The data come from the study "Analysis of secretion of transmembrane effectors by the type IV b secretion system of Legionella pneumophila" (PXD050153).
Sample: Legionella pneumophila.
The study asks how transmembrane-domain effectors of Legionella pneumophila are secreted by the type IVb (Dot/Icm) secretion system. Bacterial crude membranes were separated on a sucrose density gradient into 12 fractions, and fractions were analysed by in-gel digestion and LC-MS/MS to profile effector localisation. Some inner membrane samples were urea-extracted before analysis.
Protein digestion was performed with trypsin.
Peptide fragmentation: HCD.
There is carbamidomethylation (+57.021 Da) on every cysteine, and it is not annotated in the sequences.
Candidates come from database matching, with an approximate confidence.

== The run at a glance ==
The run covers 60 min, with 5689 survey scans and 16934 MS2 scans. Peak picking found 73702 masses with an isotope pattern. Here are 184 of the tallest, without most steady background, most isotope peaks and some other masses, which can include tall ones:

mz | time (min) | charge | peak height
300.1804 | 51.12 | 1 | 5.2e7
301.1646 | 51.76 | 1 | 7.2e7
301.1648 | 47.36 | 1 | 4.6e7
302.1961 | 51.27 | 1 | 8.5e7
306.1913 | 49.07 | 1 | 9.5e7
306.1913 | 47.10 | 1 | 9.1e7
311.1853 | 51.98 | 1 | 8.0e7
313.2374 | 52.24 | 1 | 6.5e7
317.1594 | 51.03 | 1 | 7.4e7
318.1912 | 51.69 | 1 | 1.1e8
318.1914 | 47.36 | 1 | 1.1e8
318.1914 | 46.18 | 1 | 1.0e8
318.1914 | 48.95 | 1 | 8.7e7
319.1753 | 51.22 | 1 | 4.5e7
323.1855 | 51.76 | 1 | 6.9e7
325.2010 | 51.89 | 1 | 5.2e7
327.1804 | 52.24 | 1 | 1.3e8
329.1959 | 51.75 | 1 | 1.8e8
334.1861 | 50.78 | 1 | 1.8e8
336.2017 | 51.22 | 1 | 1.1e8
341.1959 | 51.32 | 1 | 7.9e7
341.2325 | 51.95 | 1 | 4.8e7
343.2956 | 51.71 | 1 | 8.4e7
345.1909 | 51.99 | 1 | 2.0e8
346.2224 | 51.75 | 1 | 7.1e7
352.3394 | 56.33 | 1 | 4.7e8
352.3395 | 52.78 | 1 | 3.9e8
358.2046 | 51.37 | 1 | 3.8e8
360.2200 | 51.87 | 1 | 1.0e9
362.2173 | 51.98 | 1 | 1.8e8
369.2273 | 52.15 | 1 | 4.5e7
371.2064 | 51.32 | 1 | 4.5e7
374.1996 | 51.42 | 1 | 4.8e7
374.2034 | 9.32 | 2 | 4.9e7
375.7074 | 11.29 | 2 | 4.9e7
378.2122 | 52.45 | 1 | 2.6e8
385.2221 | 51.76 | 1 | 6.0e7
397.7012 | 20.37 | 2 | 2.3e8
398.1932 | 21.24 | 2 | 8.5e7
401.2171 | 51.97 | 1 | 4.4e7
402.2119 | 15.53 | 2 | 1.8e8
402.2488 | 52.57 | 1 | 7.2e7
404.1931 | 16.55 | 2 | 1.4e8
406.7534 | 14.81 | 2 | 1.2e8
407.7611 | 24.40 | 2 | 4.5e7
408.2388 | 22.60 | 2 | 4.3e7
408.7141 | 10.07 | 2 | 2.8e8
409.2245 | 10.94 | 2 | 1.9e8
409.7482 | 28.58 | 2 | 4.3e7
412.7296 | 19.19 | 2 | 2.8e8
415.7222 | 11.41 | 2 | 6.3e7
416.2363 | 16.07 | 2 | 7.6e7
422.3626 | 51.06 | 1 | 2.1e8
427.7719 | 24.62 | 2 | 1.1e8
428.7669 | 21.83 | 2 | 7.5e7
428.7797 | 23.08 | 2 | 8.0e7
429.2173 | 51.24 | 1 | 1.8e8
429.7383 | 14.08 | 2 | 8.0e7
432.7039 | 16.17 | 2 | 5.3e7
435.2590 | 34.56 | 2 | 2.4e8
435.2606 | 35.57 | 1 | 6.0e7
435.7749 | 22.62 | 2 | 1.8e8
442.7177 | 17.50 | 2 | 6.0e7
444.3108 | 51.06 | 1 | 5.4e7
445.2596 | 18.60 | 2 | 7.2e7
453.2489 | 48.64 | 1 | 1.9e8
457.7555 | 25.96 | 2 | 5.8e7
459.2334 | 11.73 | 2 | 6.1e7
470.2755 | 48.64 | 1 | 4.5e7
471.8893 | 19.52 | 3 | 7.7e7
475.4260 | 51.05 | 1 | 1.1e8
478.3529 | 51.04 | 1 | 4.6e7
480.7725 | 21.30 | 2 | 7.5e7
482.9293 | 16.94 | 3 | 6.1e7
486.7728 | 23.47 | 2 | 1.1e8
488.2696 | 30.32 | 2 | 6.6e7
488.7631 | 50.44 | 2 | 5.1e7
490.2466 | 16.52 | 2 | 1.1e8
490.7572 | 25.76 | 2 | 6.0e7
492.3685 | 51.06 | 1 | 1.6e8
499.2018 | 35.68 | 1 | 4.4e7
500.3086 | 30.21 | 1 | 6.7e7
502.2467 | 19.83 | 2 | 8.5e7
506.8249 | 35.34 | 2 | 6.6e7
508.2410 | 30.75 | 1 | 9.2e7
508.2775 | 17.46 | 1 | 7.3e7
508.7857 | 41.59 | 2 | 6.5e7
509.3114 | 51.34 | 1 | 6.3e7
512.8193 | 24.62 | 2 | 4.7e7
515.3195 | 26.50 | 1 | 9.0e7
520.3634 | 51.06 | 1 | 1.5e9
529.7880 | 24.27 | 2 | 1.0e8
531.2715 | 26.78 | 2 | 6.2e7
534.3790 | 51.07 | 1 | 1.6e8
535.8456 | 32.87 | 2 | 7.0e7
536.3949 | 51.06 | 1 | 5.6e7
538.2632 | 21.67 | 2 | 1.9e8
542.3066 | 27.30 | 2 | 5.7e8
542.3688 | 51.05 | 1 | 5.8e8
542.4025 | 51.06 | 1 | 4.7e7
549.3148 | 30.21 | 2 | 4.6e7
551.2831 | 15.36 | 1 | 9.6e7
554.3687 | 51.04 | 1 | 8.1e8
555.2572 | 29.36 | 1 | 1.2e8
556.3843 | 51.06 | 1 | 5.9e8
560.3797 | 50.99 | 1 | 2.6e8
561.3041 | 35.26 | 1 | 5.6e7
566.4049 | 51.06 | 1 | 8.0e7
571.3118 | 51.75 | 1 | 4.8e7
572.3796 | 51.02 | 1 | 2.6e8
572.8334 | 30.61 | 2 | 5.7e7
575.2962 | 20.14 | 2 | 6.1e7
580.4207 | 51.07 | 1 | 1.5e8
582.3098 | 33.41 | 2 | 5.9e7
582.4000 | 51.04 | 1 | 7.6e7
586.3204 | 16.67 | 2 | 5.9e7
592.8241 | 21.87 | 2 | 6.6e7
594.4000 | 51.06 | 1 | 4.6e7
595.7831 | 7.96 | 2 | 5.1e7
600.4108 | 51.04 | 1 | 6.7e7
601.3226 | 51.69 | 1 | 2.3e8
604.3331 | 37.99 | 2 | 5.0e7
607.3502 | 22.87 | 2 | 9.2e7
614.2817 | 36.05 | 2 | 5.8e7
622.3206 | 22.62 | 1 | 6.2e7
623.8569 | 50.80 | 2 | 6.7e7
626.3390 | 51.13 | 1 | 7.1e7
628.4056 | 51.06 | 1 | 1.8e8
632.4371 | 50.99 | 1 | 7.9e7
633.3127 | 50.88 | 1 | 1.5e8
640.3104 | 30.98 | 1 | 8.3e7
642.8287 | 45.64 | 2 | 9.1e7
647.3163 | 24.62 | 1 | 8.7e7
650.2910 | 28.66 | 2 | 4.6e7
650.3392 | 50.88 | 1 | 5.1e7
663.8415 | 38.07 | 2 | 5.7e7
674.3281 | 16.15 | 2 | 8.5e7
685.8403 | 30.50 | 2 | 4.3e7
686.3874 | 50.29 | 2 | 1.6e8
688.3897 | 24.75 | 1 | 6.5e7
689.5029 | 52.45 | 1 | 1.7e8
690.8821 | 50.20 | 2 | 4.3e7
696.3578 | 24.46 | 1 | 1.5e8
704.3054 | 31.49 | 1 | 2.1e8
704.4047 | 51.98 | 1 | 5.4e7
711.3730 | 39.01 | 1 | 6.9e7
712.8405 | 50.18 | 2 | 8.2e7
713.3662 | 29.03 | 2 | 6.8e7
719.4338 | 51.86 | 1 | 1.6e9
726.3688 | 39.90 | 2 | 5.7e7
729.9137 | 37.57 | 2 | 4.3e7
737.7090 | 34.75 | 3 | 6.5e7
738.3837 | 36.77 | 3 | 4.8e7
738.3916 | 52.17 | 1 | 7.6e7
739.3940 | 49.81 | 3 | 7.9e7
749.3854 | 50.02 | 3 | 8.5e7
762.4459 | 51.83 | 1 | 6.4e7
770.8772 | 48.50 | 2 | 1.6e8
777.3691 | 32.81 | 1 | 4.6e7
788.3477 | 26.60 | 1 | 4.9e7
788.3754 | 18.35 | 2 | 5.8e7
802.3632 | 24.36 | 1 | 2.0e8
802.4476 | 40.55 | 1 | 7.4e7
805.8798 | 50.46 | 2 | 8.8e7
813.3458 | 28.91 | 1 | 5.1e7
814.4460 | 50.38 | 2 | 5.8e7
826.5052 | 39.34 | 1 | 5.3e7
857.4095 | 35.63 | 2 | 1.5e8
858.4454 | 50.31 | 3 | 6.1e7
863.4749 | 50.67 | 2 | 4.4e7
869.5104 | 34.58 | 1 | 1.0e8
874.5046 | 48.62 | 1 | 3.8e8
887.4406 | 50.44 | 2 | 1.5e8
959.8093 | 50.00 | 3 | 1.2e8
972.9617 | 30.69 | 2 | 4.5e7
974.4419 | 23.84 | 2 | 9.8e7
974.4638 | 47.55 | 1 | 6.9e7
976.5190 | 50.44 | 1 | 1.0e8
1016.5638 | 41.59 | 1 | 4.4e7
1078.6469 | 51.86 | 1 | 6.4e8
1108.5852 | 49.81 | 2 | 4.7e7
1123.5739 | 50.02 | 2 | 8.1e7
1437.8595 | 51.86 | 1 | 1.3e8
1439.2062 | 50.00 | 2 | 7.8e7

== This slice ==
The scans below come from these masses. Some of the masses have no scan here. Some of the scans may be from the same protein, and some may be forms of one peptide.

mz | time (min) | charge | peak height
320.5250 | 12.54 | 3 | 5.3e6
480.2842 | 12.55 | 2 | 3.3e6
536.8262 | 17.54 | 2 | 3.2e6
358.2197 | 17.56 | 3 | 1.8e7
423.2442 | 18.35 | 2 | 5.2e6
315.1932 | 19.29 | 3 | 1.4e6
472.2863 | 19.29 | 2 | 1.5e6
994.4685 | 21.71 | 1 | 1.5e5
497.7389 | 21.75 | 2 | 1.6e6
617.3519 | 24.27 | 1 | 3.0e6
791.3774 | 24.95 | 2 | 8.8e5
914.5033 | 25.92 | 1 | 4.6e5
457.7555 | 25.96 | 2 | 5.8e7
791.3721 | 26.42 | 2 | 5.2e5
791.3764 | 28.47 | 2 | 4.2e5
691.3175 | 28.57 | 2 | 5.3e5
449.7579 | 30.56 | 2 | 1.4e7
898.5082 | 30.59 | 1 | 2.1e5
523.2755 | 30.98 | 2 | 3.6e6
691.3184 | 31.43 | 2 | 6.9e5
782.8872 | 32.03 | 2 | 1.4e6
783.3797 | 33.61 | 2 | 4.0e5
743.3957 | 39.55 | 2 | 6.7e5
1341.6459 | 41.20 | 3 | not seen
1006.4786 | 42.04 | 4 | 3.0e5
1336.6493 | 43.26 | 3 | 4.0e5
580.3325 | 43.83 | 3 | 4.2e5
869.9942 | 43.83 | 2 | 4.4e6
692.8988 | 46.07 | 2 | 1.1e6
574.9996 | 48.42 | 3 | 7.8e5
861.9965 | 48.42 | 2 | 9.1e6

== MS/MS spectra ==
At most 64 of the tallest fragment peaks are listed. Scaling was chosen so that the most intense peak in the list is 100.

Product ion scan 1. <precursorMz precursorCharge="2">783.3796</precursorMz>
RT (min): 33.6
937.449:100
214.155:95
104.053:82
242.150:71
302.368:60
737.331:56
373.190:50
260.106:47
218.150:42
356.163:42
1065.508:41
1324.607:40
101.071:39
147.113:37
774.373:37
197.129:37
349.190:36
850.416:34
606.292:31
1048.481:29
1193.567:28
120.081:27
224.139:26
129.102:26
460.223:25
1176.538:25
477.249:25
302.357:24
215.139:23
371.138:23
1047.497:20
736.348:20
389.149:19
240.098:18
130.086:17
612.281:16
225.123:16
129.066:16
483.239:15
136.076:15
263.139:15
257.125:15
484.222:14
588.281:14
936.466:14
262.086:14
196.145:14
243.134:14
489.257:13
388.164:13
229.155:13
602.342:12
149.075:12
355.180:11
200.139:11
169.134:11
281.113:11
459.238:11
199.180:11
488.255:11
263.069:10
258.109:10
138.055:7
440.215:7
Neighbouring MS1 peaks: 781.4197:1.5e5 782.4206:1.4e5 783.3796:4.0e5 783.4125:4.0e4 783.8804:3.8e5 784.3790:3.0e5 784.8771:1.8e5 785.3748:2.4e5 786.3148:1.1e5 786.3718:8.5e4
Peptide candidates:
1. QLMQQSIMQ[Deamidated]QMAK	very strong, 99%
From: DUF945 domain-containing protein (JBJ86_08235, A0AAN5T1A0)
Assigned peaks:
a1 101.071
immonium M 104.053
y1-18 129.102
y1-17 130.086
y1 147.113
y2-18 200.139
a2 214.155
y2 218.150
b2-18 224.139
b2-17 225.123
b2 242.150
internal-QQ 257.125
internal-Q[Deamidated]Q 258.109
internal-MQ 260.106
y3 349.190
b3-18 355.180
b3-17 356.163
b3 373.190
internal-MQQ 388.164
internal-MQ[Deamidated]Q 389.149
y4-18 459.238
y4-17 460.223
y4 477.249
b4-18 483.239
b4-17 484.222
y10-18^2+ 588.281
y5 606.292
b5-17 612.281
y6 737.331
prec-18^2+ 774.373
y7 850.416
y8 937.449
y9-18 1047.497
y9-17 1048.481
y9 1065.508
y10-17 1176.538
y10 1193.567
y11 1324.607

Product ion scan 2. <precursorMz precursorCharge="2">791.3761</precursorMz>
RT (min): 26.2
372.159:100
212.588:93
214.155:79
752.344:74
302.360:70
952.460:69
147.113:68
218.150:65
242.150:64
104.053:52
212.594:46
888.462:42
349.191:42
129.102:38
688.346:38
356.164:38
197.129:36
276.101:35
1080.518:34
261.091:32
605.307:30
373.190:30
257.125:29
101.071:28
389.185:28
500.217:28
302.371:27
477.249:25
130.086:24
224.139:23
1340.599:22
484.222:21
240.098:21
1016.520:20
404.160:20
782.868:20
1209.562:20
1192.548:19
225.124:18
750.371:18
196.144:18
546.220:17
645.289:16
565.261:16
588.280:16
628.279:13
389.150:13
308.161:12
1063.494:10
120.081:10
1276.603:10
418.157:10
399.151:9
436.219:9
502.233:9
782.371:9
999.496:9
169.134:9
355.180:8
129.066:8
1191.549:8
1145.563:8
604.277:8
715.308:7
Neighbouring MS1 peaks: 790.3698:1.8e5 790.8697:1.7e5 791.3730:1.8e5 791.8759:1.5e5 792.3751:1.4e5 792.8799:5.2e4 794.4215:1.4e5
Against scan 1, this peptide measures about 15.99 Da heavier. Shared peaks include scan 1's b2, b3, y1, y2, y3 and y4. Moved by the same mass: scan 1's y10 to 1209.562, y11 to 1340.599.
Peptide candidates:
1. QLMQ[Deamidated]QSIM[Oxidation]QQMAK	very strong, 98%
From: DUF945 domain-containing protein (JBJ86_08235, A0AAN5T1A0)
Assigned peaks:
a1 101.071
immonium M 104.053
y1-18 129.102
y1-17 130.086
y1 147.113
a2 214.155
y2 218.150
b2-18 224.139
b2-17 225.124
b2 242.150
internal-QQ 257.125
internal-MQ[Deamidated] 261.091
internal-M[Oxidation]Q 276.101
y3 349.191
b3-18 355.180
b3-17 356.164
b3 373.190
internal-MQ[Deamidated]Q 389.150
internal-IM[Oxidation]Q 389.185
internal-M[Oxidation]QQ 404.160
y4 477.249
b4-18 484.222
b4 502.233
y5-17 588.280
y5 605.307
y6-64 688.346
y6 752.344
prec-18^2+ 782.371
prec-17^2+ 782.868
y8-64 888.462
y8 952.460
y9-64 1016.520
y9-17 1063.494
y9 1080.518
y10-64 1145.563
y10-18 1191.549
y10 1209.562
y11-64 1276.603
y11 1340.599

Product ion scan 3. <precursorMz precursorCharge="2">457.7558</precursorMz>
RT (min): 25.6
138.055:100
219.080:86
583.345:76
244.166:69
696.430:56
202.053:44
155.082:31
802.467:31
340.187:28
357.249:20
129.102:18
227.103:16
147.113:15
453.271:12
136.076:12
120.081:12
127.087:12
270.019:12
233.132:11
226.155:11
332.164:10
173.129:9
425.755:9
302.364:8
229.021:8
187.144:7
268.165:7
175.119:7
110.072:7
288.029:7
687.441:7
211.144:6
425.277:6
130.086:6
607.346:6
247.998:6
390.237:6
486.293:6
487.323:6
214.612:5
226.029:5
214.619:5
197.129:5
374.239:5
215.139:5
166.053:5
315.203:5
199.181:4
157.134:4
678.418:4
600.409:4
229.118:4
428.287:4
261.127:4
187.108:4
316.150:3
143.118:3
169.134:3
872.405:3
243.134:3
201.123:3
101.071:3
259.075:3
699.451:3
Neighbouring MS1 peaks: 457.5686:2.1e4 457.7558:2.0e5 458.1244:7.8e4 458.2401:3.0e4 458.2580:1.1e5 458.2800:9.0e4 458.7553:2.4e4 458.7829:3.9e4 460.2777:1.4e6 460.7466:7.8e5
Peptide candidates:
1. AM[Oxidation]LPELPK	very strong, 99%
From: DUF945 domain-containing protein (JBJ86_08235, A0AAN5T1A0)
Assigned peaks:
y1-18 129.102
y1-17 130.086
y1 147.113
b2-64 155.082
b2 219.080
y2-18 226.155
y2 244.166
b3-64 268.165
b3 332.164
internal-LPE 340.187
y3 357.249
prec-64^2+ 425.755
internal-LPEL 453.271
y4 486.293
y5 583.345
b6-64 607.346
y6-18 678.418
y6 696.430

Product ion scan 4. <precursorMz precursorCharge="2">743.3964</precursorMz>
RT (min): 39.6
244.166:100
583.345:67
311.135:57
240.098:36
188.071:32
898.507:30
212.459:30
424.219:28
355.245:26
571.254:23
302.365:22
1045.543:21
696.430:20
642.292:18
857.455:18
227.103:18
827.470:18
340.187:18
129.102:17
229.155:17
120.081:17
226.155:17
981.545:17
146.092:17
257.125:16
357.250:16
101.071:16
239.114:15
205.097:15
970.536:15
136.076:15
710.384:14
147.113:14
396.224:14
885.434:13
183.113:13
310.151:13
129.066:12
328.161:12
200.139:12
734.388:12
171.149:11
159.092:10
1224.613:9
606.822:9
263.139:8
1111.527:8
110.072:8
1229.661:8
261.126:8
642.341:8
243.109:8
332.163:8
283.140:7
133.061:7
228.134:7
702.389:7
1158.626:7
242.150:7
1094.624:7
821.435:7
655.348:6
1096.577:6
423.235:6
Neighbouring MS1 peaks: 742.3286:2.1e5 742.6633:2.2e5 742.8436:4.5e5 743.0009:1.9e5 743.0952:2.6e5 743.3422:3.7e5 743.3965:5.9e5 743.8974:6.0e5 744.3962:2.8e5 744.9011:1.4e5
Relative to scan 3, this peptide measures about 571.28 Da heavier. Recurring here: scan 3's y1, y2, y3, y5 and y6.
Peptide candidates:
1. QQALM[Oxidation]AMLPELPK	very strong, 99%
From: DUF945 domain-containing protein (JBJ86_08235, A0AAN5T1A0)
Assigned peaks:
a1 101.071
y1-18 129.102
y1 147.113
y2-18 226.155
internal-PE 227.103
b2-18 239.114
b2-17 240.098
y2 244.166
b2 257.125
internal-LM[Oxidation] 261.126
b3-18 310.151
b3-17 311.135
b3 328.161
internal-ALM[Oxidation] 332.163
internal-LPE 340.187
y3 357.250
b4-18 423.235
b4-17 424.219
b5-17 571.254
y5 583.345
y11-17^2+ 606.822
b6-17 642.292
y6 696.430
prec-18^2+ 734.388
y7 827.470
b8-18 885.434
y8 898.507
y9-64 981.545
y9 1045.543
y10-64 1094.624
b10-18 1111.527
y10 1158.626
b11-18 1224.613
y11 1229.661

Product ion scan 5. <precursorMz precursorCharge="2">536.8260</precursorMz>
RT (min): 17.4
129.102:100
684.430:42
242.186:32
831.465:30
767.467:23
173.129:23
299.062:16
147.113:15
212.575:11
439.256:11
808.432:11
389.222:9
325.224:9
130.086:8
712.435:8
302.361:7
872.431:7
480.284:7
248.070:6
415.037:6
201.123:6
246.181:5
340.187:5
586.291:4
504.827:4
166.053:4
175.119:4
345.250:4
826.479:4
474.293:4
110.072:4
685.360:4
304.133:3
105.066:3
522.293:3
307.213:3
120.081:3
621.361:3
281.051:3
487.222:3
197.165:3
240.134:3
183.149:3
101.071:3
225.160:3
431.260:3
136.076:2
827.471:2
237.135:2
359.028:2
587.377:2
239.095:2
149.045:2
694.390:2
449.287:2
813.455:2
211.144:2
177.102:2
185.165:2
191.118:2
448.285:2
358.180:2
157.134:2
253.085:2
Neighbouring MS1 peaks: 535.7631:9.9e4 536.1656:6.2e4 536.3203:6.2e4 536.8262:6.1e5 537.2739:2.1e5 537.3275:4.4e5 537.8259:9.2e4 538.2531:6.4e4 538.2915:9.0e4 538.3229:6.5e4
Peptide candidates:
1. LKM[Oxidation]PIEVVK	very strong, 99%
From: DUF945 domain-containing protein (JBJ86_08235, A0AAN5T1A0)
Assigned peaks:
y1-18 129.102
y1-17 130.086
y1 147.113
b2-17 225.160
b2 242.186
y2 246.181
b3-64 325.224
internal-PIE 340.187
y3 345.250
internal-M[Oxidation]PI 358.180
b3 389.222
internal-PIEV 439.256
y8-64^2+ 448.285
y4 474.293
y8^2+ 480.284
internal-M[Oxidation]PIE 487.222
prec-64^2+ 504.827
y5 587.377
y6 684.430
y7-64 767.467
y7-18 813.455
b7 827.471
y7 831.465

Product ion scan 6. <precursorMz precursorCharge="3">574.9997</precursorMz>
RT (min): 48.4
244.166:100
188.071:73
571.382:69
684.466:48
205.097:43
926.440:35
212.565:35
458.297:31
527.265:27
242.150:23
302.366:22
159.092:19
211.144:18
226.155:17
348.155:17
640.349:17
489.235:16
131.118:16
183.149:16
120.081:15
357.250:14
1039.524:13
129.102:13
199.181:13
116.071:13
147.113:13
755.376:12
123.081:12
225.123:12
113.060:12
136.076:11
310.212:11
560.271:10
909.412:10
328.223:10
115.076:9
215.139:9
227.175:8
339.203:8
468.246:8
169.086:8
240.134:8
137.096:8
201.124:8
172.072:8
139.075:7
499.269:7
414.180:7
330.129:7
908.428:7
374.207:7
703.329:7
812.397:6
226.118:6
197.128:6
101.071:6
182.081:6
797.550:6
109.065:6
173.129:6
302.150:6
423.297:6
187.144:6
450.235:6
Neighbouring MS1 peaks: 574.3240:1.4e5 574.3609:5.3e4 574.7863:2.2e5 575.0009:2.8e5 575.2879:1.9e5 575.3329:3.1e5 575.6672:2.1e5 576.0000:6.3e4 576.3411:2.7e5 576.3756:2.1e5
Peptide candidates:
1. LPQGMIDGNLLITLPK	strong, 95%
From: DUF945 domain-containing protein (JBJ86_08235, A0AAN5T1A0)
Assigned peaks:
immonium Q 101.071
y1-18 129.102
y1 147.113
internal-GN 172.072
a2 183.149
internal-IT-28 187.144
internal-IT-18 197.128
internal-LL-28 199.181
b2 211.144
internal-IT 215.139
internal-PQ 226.118
y2-18 226.155
internal-LL 227.175
y2 244.166
internal-LIT-18 310.212
internal-LIT 328.223
b3 339.203
y3 357.250
internal-PQGM 414.180
y4 458.297
a5 499.269
b5 527.265
y5 571.382
b6 640.349
y6 684.466
b7 755.376
y7 797.550
b8 812.397
b9-18 908.428
b9-17 909.412
b9 926.440
b10 1039.524

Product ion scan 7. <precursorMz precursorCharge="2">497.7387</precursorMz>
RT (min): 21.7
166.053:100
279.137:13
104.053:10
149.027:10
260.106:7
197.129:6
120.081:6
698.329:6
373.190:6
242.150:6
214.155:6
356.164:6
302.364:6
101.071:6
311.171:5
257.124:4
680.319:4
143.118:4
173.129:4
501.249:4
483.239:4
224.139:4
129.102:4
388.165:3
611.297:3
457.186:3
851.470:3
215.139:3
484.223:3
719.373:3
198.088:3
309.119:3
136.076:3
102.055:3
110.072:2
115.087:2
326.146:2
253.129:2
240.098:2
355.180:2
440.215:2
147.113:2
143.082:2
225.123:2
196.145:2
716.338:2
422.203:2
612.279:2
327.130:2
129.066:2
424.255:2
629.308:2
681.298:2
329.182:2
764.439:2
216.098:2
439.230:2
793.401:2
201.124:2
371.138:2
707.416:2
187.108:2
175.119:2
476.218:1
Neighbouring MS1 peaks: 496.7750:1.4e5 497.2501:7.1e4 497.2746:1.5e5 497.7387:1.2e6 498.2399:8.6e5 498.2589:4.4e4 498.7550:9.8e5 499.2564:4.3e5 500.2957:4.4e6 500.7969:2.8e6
Relative to scan 1, this peptide measures about 571.28 Da lighter. Recurring here: that scan's b2 and b3. Moved by the same mass: scan 1's y6 to 166.053 (y1 here), y7 to 279.137 (y2 here).
Peptide candidates:
1. QLMQQSIM[Oxidation]	very strong, 99%
From: DUF945 domain-containing protein (JBJ86_08235, A0AAN5T1A0)
Assigned peaks:
a1 101.071
y1-64 102.055
immonium M 104.053
y1 166.053
internal-SI-28 173.129
internal-QS-18 198.088
internal-SI 201.124
a2 214.155
y2-64 215.139
internal-QS 216.098
b2-18 224.139
b2-17 225.123
b2 242.150
internal-QQ 257.124
internal-MQ 260.106
y2 279.137
internal-QSI-18 311.171
internal-QSI 329.182
b3-18 355.180
b3-17 356.164
b3 373.190
internal-MQQ 388.165
y4-18 476.218
b4-18 483.239
b4-17 484.223
b4 501.249
b5-18 611.297
b5-17 612.279
b5 629.308
b6-18 698.329
b6 716.338

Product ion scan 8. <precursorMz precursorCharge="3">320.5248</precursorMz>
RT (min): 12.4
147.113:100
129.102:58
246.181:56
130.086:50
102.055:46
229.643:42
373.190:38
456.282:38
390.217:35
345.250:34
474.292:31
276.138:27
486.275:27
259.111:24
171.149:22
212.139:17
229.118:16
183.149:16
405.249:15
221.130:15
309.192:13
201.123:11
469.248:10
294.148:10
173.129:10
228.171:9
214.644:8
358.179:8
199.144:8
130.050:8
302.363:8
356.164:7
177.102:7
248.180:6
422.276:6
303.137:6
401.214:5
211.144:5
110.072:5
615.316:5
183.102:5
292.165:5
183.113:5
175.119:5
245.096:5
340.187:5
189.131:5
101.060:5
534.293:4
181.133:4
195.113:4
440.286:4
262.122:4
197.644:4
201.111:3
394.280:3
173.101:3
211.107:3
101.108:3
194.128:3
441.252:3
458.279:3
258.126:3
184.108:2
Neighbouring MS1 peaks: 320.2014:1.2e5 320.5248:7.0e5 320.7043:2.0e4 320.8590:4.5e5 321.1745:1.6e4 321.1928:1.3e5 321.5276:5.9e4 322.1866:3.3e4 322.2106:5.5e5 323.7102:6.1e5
Relative to scan 5, the neutral mass is about 113.08 Da lighter. Shared peaks include scan 5's y1, y2, y3 and y4. Moved by the same mass: scan 5's b3 to 276.138 (b2 here).
Peptide candidates:
1. KM[Oxidation]PIEVVK	very strong, 99%
From: DUF945 domain-containing protein (JBJ86_08235, A0AAN5T1A0)
Assigned peaks:
a1 101.108
immonium E 102.055
y1-18 129.102
y1-17 130.086
y1 147.113
internal-VV-28 171.149
y3^2+ 173.129
internal-PI-28 183.149
internal-VV 199.144
internal-EV-28 201.123
internal-EV-18 211.107
internal-PI 211.144
b2-64 212.139
y2-18 228.171
internal-EV 229.118
internal-M[Oxidation]P 245.096
y2 246.181
b2-18 258.126
b2-17 259.111
b2 276.138
b3-64 309.192
internal-PIE 340.187
y3 345.250
b3-17 356.164
internal-M[Oxidation]PI 358.179
b3 373.190
b4-64 422.276
y4-18 456.282
a4 458.279
b4-17 469.248
y4 474.292
b4 486.275
b5 615.316

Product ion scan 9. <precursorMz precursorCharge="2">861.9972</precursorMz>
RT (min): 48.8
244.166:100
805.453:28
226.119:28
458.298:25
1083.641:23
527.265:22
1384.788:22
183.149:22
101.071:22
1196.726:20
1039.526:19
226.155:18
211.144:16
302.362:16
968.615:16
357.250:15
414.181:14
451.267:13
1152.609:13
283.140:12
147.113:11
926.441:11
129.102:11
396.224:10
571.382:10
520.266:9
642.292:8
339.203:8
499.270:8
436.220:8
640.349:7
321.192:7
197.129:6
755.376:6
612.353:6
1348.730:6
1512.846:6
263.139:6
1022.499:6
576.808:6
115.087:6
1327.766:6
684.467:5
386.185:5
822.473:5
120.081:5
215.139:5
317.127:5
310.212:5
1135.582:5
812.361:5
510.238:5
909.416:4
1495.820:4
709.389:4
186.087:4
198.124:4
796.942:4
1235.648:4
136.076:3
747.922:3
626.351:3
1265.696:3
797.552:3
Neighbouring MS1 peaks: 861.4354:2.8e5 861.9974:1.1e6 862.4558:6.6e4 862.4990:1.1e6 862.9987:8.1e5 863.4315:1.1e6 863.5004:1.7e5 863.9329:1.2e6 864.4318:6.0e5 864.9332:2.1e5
The same neutral mass as scan 6, in a different charge state and at about the same time. Shared peaks include scan 6's b10, y1, y2, y3, y4, y5, y6 and y7.
Peptide candidates:
1. LPQGMIDGNLLITLPK	very strong, 99%
From: DUF945 domain-containing protein (JBJ86_08235, A0AAN5T1A0)
Assigned peaks:
immonium Q 101.071
y1-18 129.102
y1 147.113
a2 183.149
internal-QG 186.087
internal-IT-18 197.129
internal-PQ-28 198.124
b2 211.144
internal-IT 215.139
internal-PQ 226.119
y2-18 226.155
y2 244.166
internal-PQG 283.140
internal-QGM 317.127
b3-18 321.192
b3 339.203
y3 357.250
b4 396.224
internal-PQGM 414.181
y4 458.298
a5 499.270
b5-17 510.238
b5 527.265
y5 571.382
a6 612.353
b6 640.349
internal-PQGMID 642.292
y6 684.467
y14-18^2+ 747.922
b7 755.376
y15-17^2+ 796.942
y7 797.552
y15^2+ 805.453
b9-17 909.416
b9 926.441
y9 968.615
b10-17 1022.499
b10 1039.526
y10 1083.641
b11-17 1135.582
b11 1152.609
y11 1196.726
b12 1265.696
y12 1327.766
b13-18 1348.730
y13 1384.788
y14-17 1495.820
y14 1512.846

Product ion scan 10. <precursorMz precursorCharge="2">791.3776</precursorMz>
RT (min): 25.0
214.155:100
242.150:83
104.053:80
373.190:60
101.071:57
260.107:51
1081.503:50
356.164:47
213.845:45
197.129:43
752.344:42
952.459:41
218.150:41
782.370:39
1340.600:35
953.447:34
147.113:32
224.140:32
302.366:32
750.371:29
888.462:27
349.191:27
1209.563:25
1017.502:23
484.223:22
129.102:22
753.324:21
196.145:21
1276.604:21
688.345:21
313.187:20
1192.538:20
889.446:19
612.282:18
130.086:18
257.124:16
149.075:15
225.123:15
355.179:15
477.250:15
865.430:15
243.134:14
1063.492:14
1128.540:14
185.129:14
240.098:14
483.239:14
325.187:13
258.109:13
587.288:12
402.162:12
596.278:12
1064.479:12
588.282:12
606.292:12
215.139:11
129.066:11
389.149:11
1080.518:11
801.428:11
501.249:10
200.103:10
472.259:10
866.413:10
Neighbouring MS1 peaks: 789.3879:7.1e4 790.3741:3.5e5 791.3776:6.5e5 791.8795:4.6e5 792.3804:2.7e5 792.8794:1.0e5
Same precursor as scan 2. A modification may sit on another residue here, which would move the fragments between the two sites. Recurring here: scan 2's b2, b3, y1, y2, y3, y4, y10 and y11.
Peptide candidates:
1. QLMQQSIM[Oxidation]Q[Deamidated]QMAK	strong, 85%
2. QLMQQ[Deamidated]SIM[Oxidation]QQMAK	very weak, 10%
The site of the modification is ambiguous.
From: DUF945 domain-containing protein (JBJ86_08235, A0AAN5T1A0)
Assigned peaks, taking the likeliest candidate:
a1 101.071
immonium M 104.053
y1-18 129.102
y1-17 130.086
y1 147.113
a2 214.155
y2 218.150
b2-18 224.140
b2-17 225.123
b2 242.150
internal-QQ 257.124
internal-Q[Deamidated]Q 258.109
internal-MQ 260.107
y3 349.191
b3-18 355.179
b3-17 356.164
b3 373.190
internal-Q[Deamidated]QM 389.149
y4 477.250
b4-18 483.239
b4-17 484.223
b4 501.249
y10-18^2+ 596.278
y5 606.292
b5-17 612.282
y6 753.324
prec-18^2+ 782.370
y7 866.413
y8-64 889.446
y8 953.447
y9-64 1017.502
y9-18 1063.492
y9-17 1064.479
y9 1081.503
y10-17 1192.538
y10 1209.563
y11-64 1276.604
y11 1340.600

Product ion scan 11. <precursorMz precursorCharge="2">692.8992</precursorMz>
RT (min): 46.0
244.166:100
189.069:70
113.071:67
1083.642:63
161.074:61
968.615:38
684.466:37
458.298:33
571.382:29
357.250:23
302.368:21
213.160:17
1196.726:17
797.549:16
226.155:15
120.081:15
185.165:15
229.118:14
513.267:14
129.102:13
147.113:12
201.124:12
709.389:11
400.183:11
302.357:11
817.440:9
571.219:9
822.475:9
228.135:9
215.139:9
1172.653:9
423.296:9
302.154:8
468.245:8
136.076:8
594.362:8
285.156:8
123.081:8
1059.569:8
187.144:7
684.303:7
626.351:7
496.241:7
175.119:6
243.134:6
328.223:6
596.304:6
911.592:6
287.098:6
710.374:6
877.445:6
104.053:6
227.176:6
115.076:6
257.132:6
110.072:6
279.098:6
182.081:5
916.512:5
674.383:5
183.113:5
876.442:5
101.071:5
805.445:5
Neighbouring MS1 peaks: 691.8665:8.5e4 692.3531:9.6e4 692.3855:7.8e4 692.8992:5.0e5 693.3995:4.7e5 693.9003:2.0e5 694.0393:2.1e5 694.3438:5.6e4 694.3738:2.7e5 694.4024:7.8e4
Against scan 6, the neutral mass is about 338.19 Da lighter. The peaks in common include scan 6's y1, y2, y3, y4, y5, y6 and y7. Shifted by that mass: that scan's b5 to 189.069 (b2 here), b6 to 302.154 (b3 here).
Peptide candidates:
1. GMIDGNLLITLPK	very strong, 99%
From: DUF945 domain-containing protein (JBJ86_08235, A0AAN5T1A0)
Assigned peaks:
immonium M 104.053
y1-18 129.102
y1 147.113
a2 161.074
internal-IT-28 187.144
b2 189.069
internal-ID-28 201.124
internal-IT 215.139
y2-18 226.155
internal-LL 227.176
internal-NL 228.135
internal-ID 229.118
y2 244.166
internal-GNL 285.156
internal-DGN 287.098
b3 302.154
internal-LIT 328.223
y3 357.250
internal-IDGN 400.183
y4 458.298
b6-17 571.219
y5 571.382
b7-17 684.303
y6 684.466
y7 797.549
y8 911.592
y9 968.615
y10 1083.642
y11 1196.726

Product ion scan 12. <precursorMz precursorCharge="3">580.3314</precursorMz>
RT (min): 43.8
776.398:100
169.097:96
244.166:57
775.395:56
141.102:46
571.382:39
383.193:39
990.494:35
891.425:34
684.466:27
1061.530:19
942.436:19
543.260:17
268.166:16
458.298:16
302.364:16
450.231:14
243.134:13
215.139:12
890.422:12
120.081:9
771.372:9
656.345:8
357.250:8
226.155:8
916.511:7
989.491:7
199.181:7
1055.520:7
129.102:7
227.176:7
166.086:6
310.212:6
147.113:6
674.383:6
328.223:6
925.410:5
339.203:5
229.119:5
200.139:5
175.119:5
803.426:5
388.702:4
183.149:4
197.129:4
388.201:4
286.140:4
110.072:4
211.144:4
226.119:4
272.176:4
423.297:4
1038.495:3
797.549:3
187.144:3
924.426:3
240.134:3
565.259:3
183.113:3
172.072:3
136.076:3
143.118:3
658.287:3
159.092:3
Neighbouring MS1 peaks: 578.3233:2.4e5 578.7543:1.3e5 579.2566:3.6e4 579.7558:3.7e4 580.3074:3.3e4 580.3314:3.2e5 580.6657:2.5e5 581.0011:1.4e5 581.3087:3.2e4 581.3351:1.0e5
Relative to scan 9, this peptide measures about 15.99 Da heavier. The peaks in common include scan 9's b3, y1, y2, y3, y4, y5, y6 and y7. Moved by the same mass: that scan's b5 to 543.260, b6 to 656.345, b7 to 771.372, b9 to 942.436, b10 to 1055.520.
Peptide candidates:
1. LPQGM[Oxidation]IDGNLLITLPK	very strong, 99%
From: DUF945 domain-containing protein (JBJ86_08235, A0AAN5T1A0)
Assigned peaks:
y1-18 129.102
y1 147.113
a2 183.149
b2 211.144
y2-18 226.155
y2 244.166
internal-IDG 286.140
internal-LIT-18 310.212
internal-LIT 328.223
b3 339.203
y3 357.250
y4 458.298
b5 543.260
y5 571.382
b6 656.345
internal-PQGM[Oxidation]ID 658.287
y6 684.466
b7 771.372
y7 797.549
b9-18 924.426
b9-17 925.410
b9 942.436
b10-17 1038.495
b10 1055.520

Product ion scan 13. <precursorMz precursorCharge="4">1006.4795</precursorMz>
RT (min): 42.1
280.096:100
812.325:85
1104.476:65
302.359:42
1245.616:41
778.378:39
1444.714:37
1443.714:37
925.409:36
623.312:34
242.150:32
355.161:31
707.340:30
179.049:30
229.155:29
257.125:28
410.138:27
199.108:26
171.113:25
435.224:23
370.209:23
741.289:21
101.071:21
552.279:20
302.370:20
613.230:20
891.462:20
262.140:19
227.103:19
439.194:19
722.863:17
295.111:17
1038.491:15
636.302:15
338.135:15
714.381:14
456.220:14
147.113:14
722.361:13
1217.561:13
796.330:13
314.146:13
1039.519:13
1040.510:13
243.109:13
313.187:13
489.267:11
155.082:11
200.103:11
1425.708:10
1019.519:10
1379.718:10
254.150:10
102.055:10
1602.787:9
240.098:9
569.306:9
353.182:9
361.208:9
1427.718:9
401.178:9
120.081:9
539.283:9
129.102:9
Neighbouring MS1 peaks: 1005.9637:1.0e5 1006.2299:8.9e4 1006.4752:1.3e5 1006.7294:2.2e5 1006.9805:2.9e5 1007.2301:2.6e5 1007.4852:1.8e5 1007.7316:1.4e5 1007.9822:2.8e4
Peptide candidates:
1. QPEMQQALIQQLQNSQGQSNQAEPTPEQIAAM[Oxidation]QVDK	strong, 90%
From: DUF945 domain-containing protein (JBJ86_08235, A0AAN5T1A0)
Assigned peaks:
a1 101.071
immonium E 102.055
y1-18 129.102
y1 147.113
y2 262.140
internal-QAL 313.187
internal-QGQ 314.146
b3-17 338.135
b3 355.161
y3 361.208
internal-IQQ 370.209
internal-SQGQ 401.178
y4 489.267
internal-PEQIA 539.283
y11^2+ 623.312
y5 636.302
y6 707.340
y7-64 714.381
y13^2+ 722.361
y13^2+ 13C 722.863
y7 778.378
b7-17 796.330
y8 891.462
y9 1019.519
b9 1039.519
y11 1245.616
y13-64 1379.718
y13-18 1425.708
y13 1443.714
y13 13C 1444.714

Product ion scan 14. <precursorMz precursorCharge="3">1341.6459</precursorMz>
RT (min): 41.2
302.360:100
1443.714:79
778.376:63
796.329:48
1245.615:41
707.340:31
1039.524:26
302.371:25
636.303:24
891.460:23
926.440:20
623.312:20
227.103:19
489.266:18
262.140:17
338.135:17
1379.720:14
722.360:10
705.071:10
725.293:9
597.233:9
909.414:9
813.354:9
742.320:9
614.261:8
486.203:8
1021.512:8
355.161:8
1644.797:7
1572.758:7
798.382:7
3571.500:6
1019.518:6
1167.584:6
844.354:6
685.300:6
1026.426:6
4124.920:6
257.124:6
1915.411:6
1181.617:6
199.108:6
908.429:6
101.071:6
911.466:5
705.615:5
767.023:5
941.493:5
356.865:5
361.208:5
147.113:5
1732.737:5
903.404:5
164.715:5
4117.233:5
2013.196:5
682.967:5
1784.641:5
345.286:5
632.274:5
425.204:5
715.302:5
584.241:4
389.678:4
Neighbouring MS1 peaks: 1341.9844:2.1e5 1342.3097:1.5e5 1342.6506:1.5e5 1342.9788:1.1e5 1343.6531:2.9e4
The same neutral mass as scan 13, in a different charge state. Recurring here: scan 13's y6, y7, y8, y9, y11, y11^2+, y13 and y13^2+.
Peptide candidates:
1. QPEMQQALIQQLQNSQGQSNQAEPTPEQIAAM[Oxidation]QVDK	very strong, 99%
From: DUF945 domain-containing protein (JBJ86_08235, A0AAN5T1A0)
Assigned peaks:
a1 101.071
y1 147.113
internal-PT 199.108
internal-PE 227.103
internal-QQ 257.124
y2 262.140
b3-17 338.135
b3 355.161
y3 361.208
internal-EPTP 425.204
b4 486.203
y4 489.266
b5-17 597.233
b5 614.261
y11^2+ 623.312
y5 636.303
internal-PEMQQA 685.300
y6 707.340
y13^2+ 722.360
b6-17 725.293
b6 742.320
y7 778.376
b7-17 796.329
b7 813.354
y8 891.460
b8-18 908.429
b8-17 909.414
b8 926.440
y9 1019.518
b9-18 1021.512
b9 1039.524
b10 1167.584
y11-64 1181.617
y11 1245.615
y13-64 1379.720
y13 1443.714
y14 1572.758

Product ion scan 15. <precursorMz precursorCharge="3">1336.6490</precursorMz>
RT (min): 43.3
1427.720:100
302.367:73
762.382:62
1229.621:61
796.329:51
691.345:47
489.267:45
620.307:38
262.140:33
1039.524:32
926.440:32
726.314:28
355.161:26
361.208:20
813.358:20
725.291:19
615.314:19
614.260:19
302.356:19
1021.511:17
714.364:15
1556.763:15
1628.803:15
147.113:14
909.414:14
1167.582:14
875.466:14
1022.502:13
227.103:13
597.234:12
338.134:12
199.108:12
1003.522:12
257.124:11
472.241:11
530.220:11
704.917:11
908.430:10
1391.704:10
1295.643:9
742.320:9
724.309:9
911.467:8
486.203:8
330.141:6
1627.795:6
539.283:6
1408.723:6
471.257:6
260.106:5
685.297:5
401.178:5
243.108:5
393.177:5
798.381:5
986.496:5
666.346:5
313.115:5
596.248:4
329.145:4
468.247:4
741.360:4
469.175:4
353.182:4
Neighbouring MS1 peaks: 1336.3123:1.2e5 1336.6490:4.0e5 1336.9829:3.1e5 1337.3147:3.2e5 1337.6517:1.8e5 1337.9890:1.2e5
Peptide candidates:
1. QPEMQQALIQQLQNSQGQSNQAEPTPEQIAAMQVDK with an M+1 precursor	strong, 90%
From: DUF945 domain-containing protein (JBJ86_08235, A0AAN5T1A0)
Assigned peaks:
y1 147.113
internal-PT 199.108
internal-PE 227.103
internal-QN 243.108
internal-QQ 257.124
internal-MQ 260.106
y2 262.140
internal-QAE 329.145
internal-QNS 330.141
b3-17 338.134
b3 355.161
y3 361.208
internal-SQGQ 401.178
internal-PEQI 468.247
b4-17 469.175
y4-18 471.257
y4-17 472.241
b4 486.203
y4 489.267
internal-PEQIA 539.283
b5-18 596.248
b5-17 597.234
b5 614.260
y11^2+ 615.314
y5 620.307
internal-PTPEQI 666.346
internal-PEMQQA 685.297
y6 691.345
y13^2+ 714.364
b6-18 724.309
b6-17 725.291
b6 742.320
y7 762.382
b7-17 796.329
b7 813.358
y8 875.466
b8-18 908.430
b8-17 909.414
b8 926.440
y9-17 986.496
y9 1003.522
b9-18 1021.511
b9-17 1022.502
b9 1039.524
b10 1167.582
y11 1229.621
b11 1295.643
b12-17 1391.704
b12 1408.723
y13 1427.720
y14 1556.763
y15 1627.795
y15 13C 1628.803

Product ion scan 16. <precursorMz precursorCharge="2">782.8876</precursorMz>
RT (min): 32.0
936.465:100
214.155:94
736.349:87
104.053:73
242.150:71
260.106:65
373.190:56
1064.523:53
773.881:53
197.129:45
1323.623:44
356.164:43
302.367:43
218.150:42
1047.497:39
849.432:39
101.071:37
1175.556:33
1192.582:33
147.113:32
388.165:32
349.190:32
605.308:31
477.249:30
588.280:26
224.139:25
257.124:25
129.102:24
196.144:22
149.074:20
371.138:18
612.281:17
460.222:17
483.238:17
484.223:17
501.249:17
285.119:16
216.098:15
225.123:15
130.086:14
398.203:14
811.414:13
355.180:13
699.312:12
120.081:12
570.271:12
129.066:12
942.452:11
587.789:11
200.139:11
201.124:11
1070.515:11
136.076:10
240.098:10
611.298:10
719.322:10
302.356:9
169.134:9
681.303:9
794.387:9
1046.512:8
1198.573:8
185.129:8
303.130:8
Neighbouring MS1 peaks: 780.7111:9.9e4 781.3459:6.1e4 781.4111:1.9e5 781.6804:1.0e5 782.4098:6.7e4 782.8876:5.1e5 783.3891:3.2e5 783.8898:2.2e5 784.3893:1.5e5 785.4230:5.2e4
Against scan 1, this peptide measures about 0.98 Da lighter. Recurring here: scan 1's b2, b3, y1, y2, y3 and y4. Moved by the same mass: that scan's y5 to 605.308, y6 to 736.349, y7 to 849.432, y8 to 936.465, y9 to 1064.523.
Peptide candidates:
1. QLMQQSIMQQMAK	very strong, 99%
From: DUF945 domain-containing protein (JBJ86_08235, A0AAN5T1A0)
Assigned peaks:
a1 101.071
immonium M 104.053
y1-18 129.102
y1-17 130.086
y1 147.113
y2-18 200.139
y2-17 201.124
a2 214.155
internal-QS 216.098
y2 218.150
b2-18 224.139
b2-17 225.123
b2 242.150
internal-QQ 257.124
internal-MQ 260.106
y3 349.190
b3-18 355.180
b3-17 356.164
b3 373.190
internal-MQQ 388.165
y4-17 460.222
y4 477.249
b4-18 483.238
b4-17 484.223
b4 501.249
y10-18^2+ 587.789
y5-17 588.280
y5 605.308
b5-18 611.298
b5-17 612.281
b6-17 699.312
y6-17 719.322
y6 736.349
prec-18^2+ 773.881
b7-18 811.414
y7 849.432
y8 936.465
b8-18 942.452
y9-18 1046.512
y9-17 1047.497
y9 1064.523
b9-18 1070.515
y10-17 1175.556
y10 1192.582
b10-18 1198.573
y11 1323.623

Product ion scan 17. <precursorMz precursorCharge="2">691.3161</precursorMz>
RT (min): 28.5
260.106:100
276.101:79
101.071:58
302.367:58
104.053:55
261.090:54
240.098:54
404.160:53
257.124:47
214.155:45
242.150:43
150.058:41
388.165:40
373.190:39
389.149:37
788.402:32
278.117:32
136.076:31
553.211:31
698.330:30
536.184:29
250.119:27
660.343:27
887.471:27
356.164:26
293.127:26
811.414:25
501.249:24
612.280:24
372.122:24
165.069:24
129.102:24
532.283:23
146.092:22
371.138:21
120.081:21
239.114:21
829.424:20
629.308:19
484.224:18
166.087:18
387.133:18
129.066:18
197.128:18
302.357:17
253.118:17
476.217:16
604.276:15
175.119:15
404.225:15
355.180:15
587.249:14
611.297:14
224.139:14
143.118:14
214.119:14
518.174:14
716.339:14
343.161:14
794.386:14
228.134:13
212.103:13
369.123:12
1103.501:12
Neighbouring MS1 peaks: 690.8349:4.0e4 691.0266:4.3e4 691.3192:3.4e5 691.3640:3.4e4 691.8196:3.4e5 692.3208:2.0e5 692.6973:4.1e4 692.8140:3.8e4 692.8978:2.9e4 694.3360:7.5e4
Relative to scan 7, this peptide measures about 387.15 Da heavier. Shared peaks include that scan's b2, b3, b4, b5 and b6. Shifted by that mass: that scan's y1 to 553.211 (y4 here).
Peptide candidates:
1. QLMQQSIM[Oxidation]QQM	very strong, 99%
From: DUF945 domain-containing protein (JBJ86_08235, A0AAN5T1A0)
Assigned peaks:
a1 101.071
immonium M 104.053
y1 150.058
a2 214.155
b2-18 224.139
b2 242.150
y2-18 260.106
y2-17 261.090
y2 278.117
b3-18 355.180
b3-17 356.164
b3 373.190
y3-18 388.165
y3-17 389.149
internal-M[Oxidation]QQ 404.160
internal-QSIM[Oxidation] 476.217
b4-17 484.224
b4 501.249
y4-17 536.184
y4 553.211
b5-18 611.297
b5-17 612.280
b5 629.308
b6-18 698.330
b6 716.339
b7-18 811.414
b7 829.424

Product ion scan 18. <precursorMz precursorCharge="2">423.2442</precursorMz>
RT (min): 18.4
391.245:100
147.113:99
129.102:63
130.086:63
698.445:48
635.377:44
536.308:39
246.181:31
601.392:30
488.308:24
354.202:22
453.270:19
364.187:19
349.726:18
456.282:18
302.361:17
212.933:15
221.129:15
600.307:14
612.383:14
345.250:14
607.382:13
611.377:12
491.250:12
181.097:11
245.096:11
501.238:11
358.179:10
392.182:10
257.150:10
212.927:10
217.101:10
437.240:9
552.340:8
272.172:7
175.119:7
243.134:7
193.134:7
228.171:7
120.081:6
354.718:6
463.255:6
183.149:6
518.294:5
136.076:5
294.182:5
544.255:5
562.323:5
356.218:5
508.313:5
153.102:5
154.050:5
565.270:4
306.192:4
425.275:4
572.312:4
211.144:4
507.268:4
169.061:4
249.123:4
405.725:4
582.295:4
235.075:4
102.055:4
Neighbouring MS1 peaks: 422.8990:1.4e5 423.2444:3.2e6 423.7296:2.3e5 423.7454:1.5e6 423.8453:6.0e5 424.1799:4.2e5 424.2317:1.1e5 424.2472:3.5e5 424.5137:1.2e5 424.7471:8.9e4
Relative to scan 8, this peptide measures about 114.08 Da lighter. The peaks in common include scan 8's y1, y2 and y3. Moved by the same mass: scan 8's b5 to 501.238 (b4 here).
Peptide candidates:
1. M[Oxidation]PIE[Methyl]VVK	strong, 90%
From: DUF945 domain-containing protein (JBJ86_08235, A0AAN5T1A0)
Assigned peaks:
y1-18 129.102
y1-17 130.086
y1 147.113
b2-64 181.097
a2 217.101
y2-18 228.171
b2 245.096
y2 246.181
b3-64 294.182
y3 345.250
y6^2+ 349.726
internal-PIE[Methyl] 354.202
internal-IE[Methyl]V 356.218
b3 358.179
prec-64^2+ 391.245
b4-64 437.240
internal-PIE[Methyl]V 453.270
y4 488.308
b4 501.238
b5-64 536.308
internal-PIE[Methyl]VV 552.340
a5 572.312
b5-18 582.295
b5 600.307
y5 601.392
b6-64 635.377
y6 698.445

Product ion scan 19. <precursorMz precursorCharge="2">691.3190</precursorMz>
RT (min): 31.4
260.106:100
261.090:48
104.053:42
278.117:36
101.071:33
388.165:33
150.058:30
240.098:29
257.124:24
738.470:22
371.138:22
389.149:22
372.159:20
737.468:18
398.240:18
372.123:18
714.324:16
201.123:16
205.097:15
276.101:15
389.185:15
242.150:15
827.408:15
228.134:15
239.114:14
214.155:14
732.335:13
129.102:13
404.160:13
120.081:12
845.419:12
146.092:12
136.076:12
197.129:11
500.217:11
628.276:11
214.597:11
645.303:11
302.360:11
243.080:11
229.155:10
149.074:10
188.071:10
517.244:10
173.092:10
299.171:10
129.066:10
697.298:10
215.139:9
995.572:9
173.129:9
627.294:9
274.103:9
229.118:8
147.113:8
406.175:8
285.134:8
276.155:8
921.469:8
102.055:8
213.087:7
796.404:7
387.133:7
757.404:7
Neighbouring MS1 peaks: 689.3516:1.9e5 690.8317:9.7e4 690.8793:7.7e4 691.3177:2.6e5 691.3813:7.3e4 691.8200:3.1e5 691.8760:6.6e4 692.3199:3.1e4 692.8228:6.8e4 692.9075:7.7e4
The same precursor as scan 17, but 3 min later. A modification may sit on another residue here, which would move the fragments between the two sites. Recurring here: that scan's b2, y1 and y2.
Peptide candidates:
1. QLM[Oxidation]QQSIMQQM	very strong, 99%
From: DUF945 domain-containing protein (JBJ86_08235, A0AAN5T1A0)
Assigned peaks:
a1 101.071
immonium M 104.053
y1 150.058
a2 214.155
b2 242.150
y2-18 260.106
y2-17 261.090
y2 278.117
b3-17 372.159
y3-18 388.165
y3-17 389.149
b3 389.185
internal-M[Oxidation]QQ 404.160
y3 406.175
b4-17 500.217
b4 517.244
b5-18 627.294
b5-17 628.276
b5 645.303
b6-18 714.324
b6 732.335
b7-18 827.408
b7 845.419

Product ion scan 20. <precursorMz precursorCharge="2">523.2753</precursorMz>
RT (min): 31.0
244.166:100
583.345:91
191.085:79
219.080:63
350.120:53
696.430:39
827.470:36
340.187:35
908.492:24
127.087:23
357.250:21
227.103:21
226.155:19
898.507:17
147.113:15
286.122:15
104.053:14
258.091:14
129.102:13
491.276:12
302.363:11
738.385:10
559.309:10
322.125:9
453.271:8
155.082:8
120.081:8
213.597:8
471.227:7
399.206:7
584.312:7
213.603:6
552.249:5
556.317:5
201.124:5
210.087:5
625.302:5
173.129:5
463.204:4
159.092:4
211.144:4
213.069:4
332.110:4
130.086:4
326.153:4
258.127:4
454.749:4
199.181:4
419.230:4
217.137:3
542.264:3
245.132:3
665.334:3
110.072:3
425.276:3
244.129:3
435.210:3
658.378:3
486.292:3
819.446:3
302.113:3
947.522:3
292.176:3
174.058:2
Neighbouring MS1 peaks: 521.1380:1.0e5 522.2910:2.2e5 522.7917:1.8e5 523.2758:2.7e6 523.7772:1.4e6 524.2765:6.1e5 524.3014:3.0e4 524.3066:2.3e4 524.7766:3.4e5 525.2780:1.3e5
Compared with scan 3, this peptide measures about 131.04 Da heavier. Recurring here: that scan's y1, y2, y3, y4, y5 and y6. Moved by the same mass: that scan's b2 to 350.120 (b3 here), b3 to 463.204 (b4 here).
Peptide candidates:
1. M[Oxidation]AMLPELPK	very strong, 99%
From: DUF945 domain-containing protein (JBJ86_08235, A0AAN5T1A0)
Assigned peaks:
immonium M 104.053
y1-18 129.102
y1-17 130.086
y1 147.113
b2-64 155.082
a2 191.085
internal-LP 211.144
internal-ML-28 217.137
b2 219.080
y2-18 226.155
internal-PE 227.103
y2 244.166
internal-ML 245.132
b3-64 286.122
y5^2+ 292.176
a3 322.125
b3-18 332.110
internal-LPE 340.187
b3 350.120
y3 357.250
b4-64 399.206
a4 435.210
internal-LPEL 453.271
b4 463.204
internal-MLPE 471.227
y4 486.292
prec-64^2+ 491.276
y5 583.345
b6-64 625.302
y6 696.430
b7-64 738.385
y7 827.470
y8 898.507

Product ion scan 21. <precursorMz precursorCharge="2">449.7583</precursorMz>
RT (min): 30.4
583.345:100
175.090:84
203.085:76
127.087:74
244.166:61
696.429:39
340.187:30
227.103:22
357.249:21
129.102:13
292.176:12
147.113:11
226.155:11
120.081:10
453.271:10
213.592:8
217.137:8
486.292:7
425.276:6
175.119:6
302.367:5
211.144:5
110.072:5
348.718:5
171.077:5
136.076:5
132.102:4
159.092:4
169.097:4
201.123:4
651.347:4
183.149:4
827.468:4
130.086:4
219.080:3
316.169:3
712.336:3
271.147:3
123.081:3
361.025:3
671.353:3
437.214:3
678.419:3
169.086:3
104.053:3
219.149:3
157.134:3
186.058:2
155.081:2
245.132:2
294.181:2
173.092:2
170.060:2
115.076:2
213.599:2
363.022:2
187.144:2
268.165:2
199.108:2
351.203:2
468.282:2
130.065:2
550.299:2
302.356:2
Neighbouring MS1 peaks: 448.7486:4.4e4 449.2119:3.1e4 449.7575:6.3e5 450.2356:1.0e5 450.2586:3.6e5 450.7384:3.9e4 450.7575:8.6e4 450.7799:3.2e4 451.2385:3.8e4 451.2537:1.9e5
Against scan 3, this peptide measures about 16.00 Da lighter. Recurring here: scan 3's y1, y2, y3, y4, y5 and y6. Moved by the same mass: that scan's b2 to 203.085, b3 to 316.169.
Peptide candidates:
1. AMLPELPK	very strong, 99%
From: DUF945 domain-containing protein (JBJ86_08235, A0AAN5T1A0)
Assigned peaks:
immonium M 104.053
y1-18 129.102
y1-17 130.086
y1 147.113
a2 175.090
internal-LP-28 183.149
internal-PE-28 199.108
b2 203.085
internal-LP 211.144
internal-ML-28 217.137
y2-18 226.155
internal-PE 227.103
y2 244.166
internal-ML 245.132
y5^2+ 292.176
b3 316.169
internal-LPE 340.187
y6^2+ 348.718
y3 357.249
internal-LPEL 453.271
y4-18 468.282
y4 486.292
y5 583.345
y6-18 678.419
y6 696.429
y7 827.468

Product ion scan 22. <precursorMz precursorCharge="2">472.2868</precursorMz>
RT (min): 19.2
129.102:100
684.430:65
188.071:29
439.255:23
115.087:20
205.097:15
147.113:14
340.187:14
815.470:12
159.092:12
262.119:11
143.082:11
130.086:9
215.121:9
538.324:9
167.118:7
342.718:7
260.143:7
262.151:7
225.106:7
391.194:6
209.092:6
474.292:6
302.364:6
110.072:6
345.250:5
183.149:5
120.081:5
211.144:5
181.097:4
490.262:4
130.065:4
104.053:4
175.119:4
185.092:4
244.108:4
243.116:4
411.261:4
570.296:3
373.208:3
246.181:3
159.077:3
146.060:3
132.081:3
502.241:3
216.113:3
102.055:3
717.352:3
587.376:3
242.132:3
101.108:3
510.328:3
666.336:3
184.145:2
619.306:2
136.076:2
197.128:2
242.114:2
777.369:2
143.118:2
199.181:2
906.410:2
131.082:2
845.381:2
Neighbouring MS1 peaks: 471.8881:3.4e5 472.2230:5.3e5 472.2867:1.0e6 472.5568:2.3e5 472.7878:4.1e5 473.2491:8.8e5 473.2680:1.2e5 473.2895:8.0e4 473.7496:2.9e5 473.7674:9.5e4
Relative to scan 8, the neutral mass is about 15.99 Da lighter. Shared peaks include scan 8's y1, y2, y3 and y4. Moved by the same mass: that scan's b2 to 260.143.
Peptide candidates:
1. KMPIEVVK	very strong, 99%
From: DUF945 domain-containing protein (JBJ86_08235, A0AAN5T1A0)
Assigned peaks:
a1 101.108
immonium E 102.055
immonium M 104.053
y1-18 129.102
y1-17 130.086
y1 147.113
b2-18 242.132
b2-17 243.116
y2 246.181
b2 260.143
internal-PIE 340.187
y6^2+ 342.718
y3 345.250
internal-PIEV 439.255
y4 474.292
internal-PIEVV 538.324
y5 587.376
y6 684.430
y7 815.470

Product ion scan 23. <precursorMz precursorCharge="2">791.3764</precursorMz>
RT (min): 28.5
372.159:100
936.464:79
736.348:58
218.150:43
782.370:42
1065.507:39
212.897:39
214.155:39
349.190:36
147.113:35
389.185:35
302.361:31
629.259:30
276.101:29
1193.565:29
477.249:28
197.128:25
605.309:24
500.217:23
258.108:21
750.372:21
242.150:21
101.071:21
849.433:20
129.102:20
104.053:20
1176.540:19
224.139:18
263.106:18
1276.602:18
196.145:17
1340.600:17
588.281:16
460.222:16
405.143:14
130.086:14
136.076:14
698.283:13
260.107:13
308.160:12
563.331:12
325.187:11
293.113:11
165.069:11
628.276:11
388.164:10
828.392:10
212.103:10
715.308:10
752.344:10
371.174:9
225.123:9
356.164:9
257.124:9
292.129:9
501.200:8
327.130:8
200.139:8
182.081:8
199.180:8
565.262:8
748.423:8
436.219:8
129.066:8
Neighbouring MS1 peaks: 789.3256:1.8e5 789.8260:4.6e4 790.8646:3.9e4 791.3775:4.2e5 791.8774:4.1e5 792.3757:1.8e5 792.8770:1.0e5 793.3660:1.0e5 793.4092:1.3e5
Same precursor as scan 2, but 2 min later. A modification may sit on another residue here, which would move the fragments between the two sites. Recurring here: scan 2's b2, y1, y2, y3, y4, y5 and y11.
Peptide candidates:
1. QLM[Oxidation]QQ[Deamidated]SIMQQMAK	very strong, 98%
From: DUF945 domain-containing protein (JBJ86_08235, A0AAN5T1A0)
Assigned peaks:
a1 101.071
immonium M 104.053
y1-18 129.102
y1-17 130.086
y1 147.113
y2-18 200.139
a2 214.155
y2 218.150
b2-18 224.139
b2-17 225.123
b2 242.150
internal-QQ 257.124
internal-QQ[Deamidated] 258.108
internal-MQ 260.107
internal-M[Oxidation]Q 276.101
b3-64 325.187
y3 349.190
b3-18 371.174
b3-17 372.159
internal-MQQ 388.164
b3 389.185
internal-M[Oxidation]QQ[Deamidated] 405.143
y4-17 460.222
y4 477.249
b4-17 500.217
y5-17 588.281
y5 605.309
b5-18 628.276
b5-17 629.259
b6-18 715.308
y6 736.348
prec-18^2+ 782.370
b7-18 828.392
y7 849.433
y8 936.464
y9 1065.507
y10-17 1176.540
y10 1193.565
y11-64 1276.602
y11 1340.600

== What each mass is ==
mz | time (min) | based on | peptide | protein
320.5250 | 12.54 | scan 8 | KM[Oxidation]PIEVVK | DUF945 domain-containing protein (A0AAN5T1A0)
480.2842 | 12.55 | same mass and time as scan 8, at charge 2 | KM[Oxidation]PIEVVK | DUF945 domain-containing protein (A0AAN5T1A0)
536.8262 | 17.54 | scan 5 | LKM[Oxidation]PIEVVK | DUF945 domain-containing protein (A0AAN5T1A0)
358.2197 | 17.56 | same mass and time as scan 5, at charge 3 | LKM[Oxidation]PIEVVK | DUF945 domain-containing protein (A0AAN5T1A0)
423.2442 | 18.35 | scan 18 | M[Oxidation]PIE[Methyl]VVK | DUF945 domain-containing protein (A0AAN5T1A0)
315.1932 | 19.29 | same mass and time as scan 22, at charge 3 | KMPIEVVK | DUF945 domain-containing protein (A0AAN5T1A0)
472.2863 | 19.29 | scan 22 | KMPIEVVK | DUF945 domain-containing protein (A0AAN5T1A0)
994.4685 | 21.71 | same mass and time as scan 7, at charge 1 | QLMQQSIM[Oxidation] | DUF945 domain-containing protein (A0AAN5T1A0)
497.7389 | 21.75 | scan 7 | QLMQQSIM[Oxidation] | DUF945 domain-containing protein (A0AAN5T1A0)
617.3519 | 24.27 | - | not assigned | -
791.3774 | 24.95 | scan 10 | QLMQQSIM[Oxidation]Q[Deamidated]QMAK (site uncertain) | DUF945 domain-containing protein (A0AAN5T1A0)
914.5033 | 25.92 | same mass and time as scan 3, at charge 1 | AM[Oxidation]LPELPK | DUF945 domain-containing protein (A0AAN5T1A0)
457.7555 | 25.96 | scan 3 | AM[Oxidation]LPELPK | DUF945 domain-containing protein (A0AAN5T1A0)
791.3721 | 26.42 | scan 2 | QLMQ[Deamidated]QSIM[Oxidation]QQMAK | DUF945 domain-containing protein (A0AAN5T1A0)
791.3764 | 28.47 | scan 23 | QLM[Oxidation]QQ[Deamidated]SIMQQMAK | DUF945 domain-containing protein (A0AAN5T1A0)
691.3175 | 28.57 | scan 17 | QLMQQSIM[Oxidation]QQM | DUF945 domain-containing protein (A0AAN5T1A0)
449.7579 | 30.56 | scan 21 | AMLPELPK | DUF945 domain-containing protein (A0AAN5T1A0)
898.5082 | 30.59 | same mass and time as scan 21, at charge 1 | AMLPELPK | DUF945 domain-containing protein (A0AAN5T1A0)
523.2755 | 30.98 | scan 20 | M[Oxidation]AMLPELPK | DUF945 domain-containing protein (A0AAN5T1A0)
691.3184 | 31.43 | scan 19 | QLM[Oxidation]QQSIMQQM | DUF945 domain-containing protein (A0AAN5T1A0)
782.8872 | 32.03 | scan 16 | QLMQQSIMQQMAK | DUF945 domain-containing protein (A0AAN5T1A0)
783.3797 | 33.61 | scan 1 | QLMQQSIMQ[Deamidated]QMAK | DUF945 domain-containing protein (A0AAN5T1A0)
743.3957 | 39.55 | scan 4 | QQALM[Oxidation]AMLPELPK | DUF945 domain-containing protein (A0AAN5T1A0)
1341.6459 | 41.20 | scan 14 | QPEMQQALIQQLQNSQGQSNQAEPTPEQIAAM[Oxidation]QVDK | DUF945 domain-containing protein (A0AAN5T1A0)
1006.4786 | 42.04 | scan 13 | QPEMQQALIQQLQNSQGQSNQAEPTPEQIAAM[Oxidation]QVDK | DUF945 domain-containing protein (A0AAN5T1A0)
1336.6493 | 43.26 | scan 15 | QPEMQQALIQQLQNSQGQSNQAEPTPEQIAAMQVDK with an M+1 precursor | DUF945 domain-containing protein (A0AAN5T1A0)
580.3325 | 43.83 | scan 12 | LPQGM[Oxidation]IDGNLLITLPK | DUF945 domain-containing protein (A0AAN5T1A0)
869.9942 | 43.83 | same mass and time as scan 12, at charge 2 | LPQGM[Oxidation]IDGNLLITLPK | DUF945 domain-containing protein (A0AAN5T1A0)
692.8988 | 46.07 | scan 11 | GMIDGNLLITLPK | DUF945 domain-containing protein (A0AAN5T1A0)
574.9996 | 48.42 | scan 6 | LPQGMIDGNLLITLPK | DUF945 domain-containing protein (A0AAN5T1A0)
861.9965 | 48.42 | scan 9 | LPQGMIDGNLLITLPK | DUF945 domain-containing protein (A0AAN5T1A0)

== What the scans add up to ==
- Scans 1, 2, 3, 4, 5, 6, 7, 8, 9, 10, 11, 12, 13, 14, 15, 16, 17, 18, 19, 20, 21, 22 and 23: 12 peptides of DUF945 domain-containing protein (JBJ86_08235, A0AAN5T1A0). These scans cover residues 330-342, 359-374 and 393-450 of its 494 residues.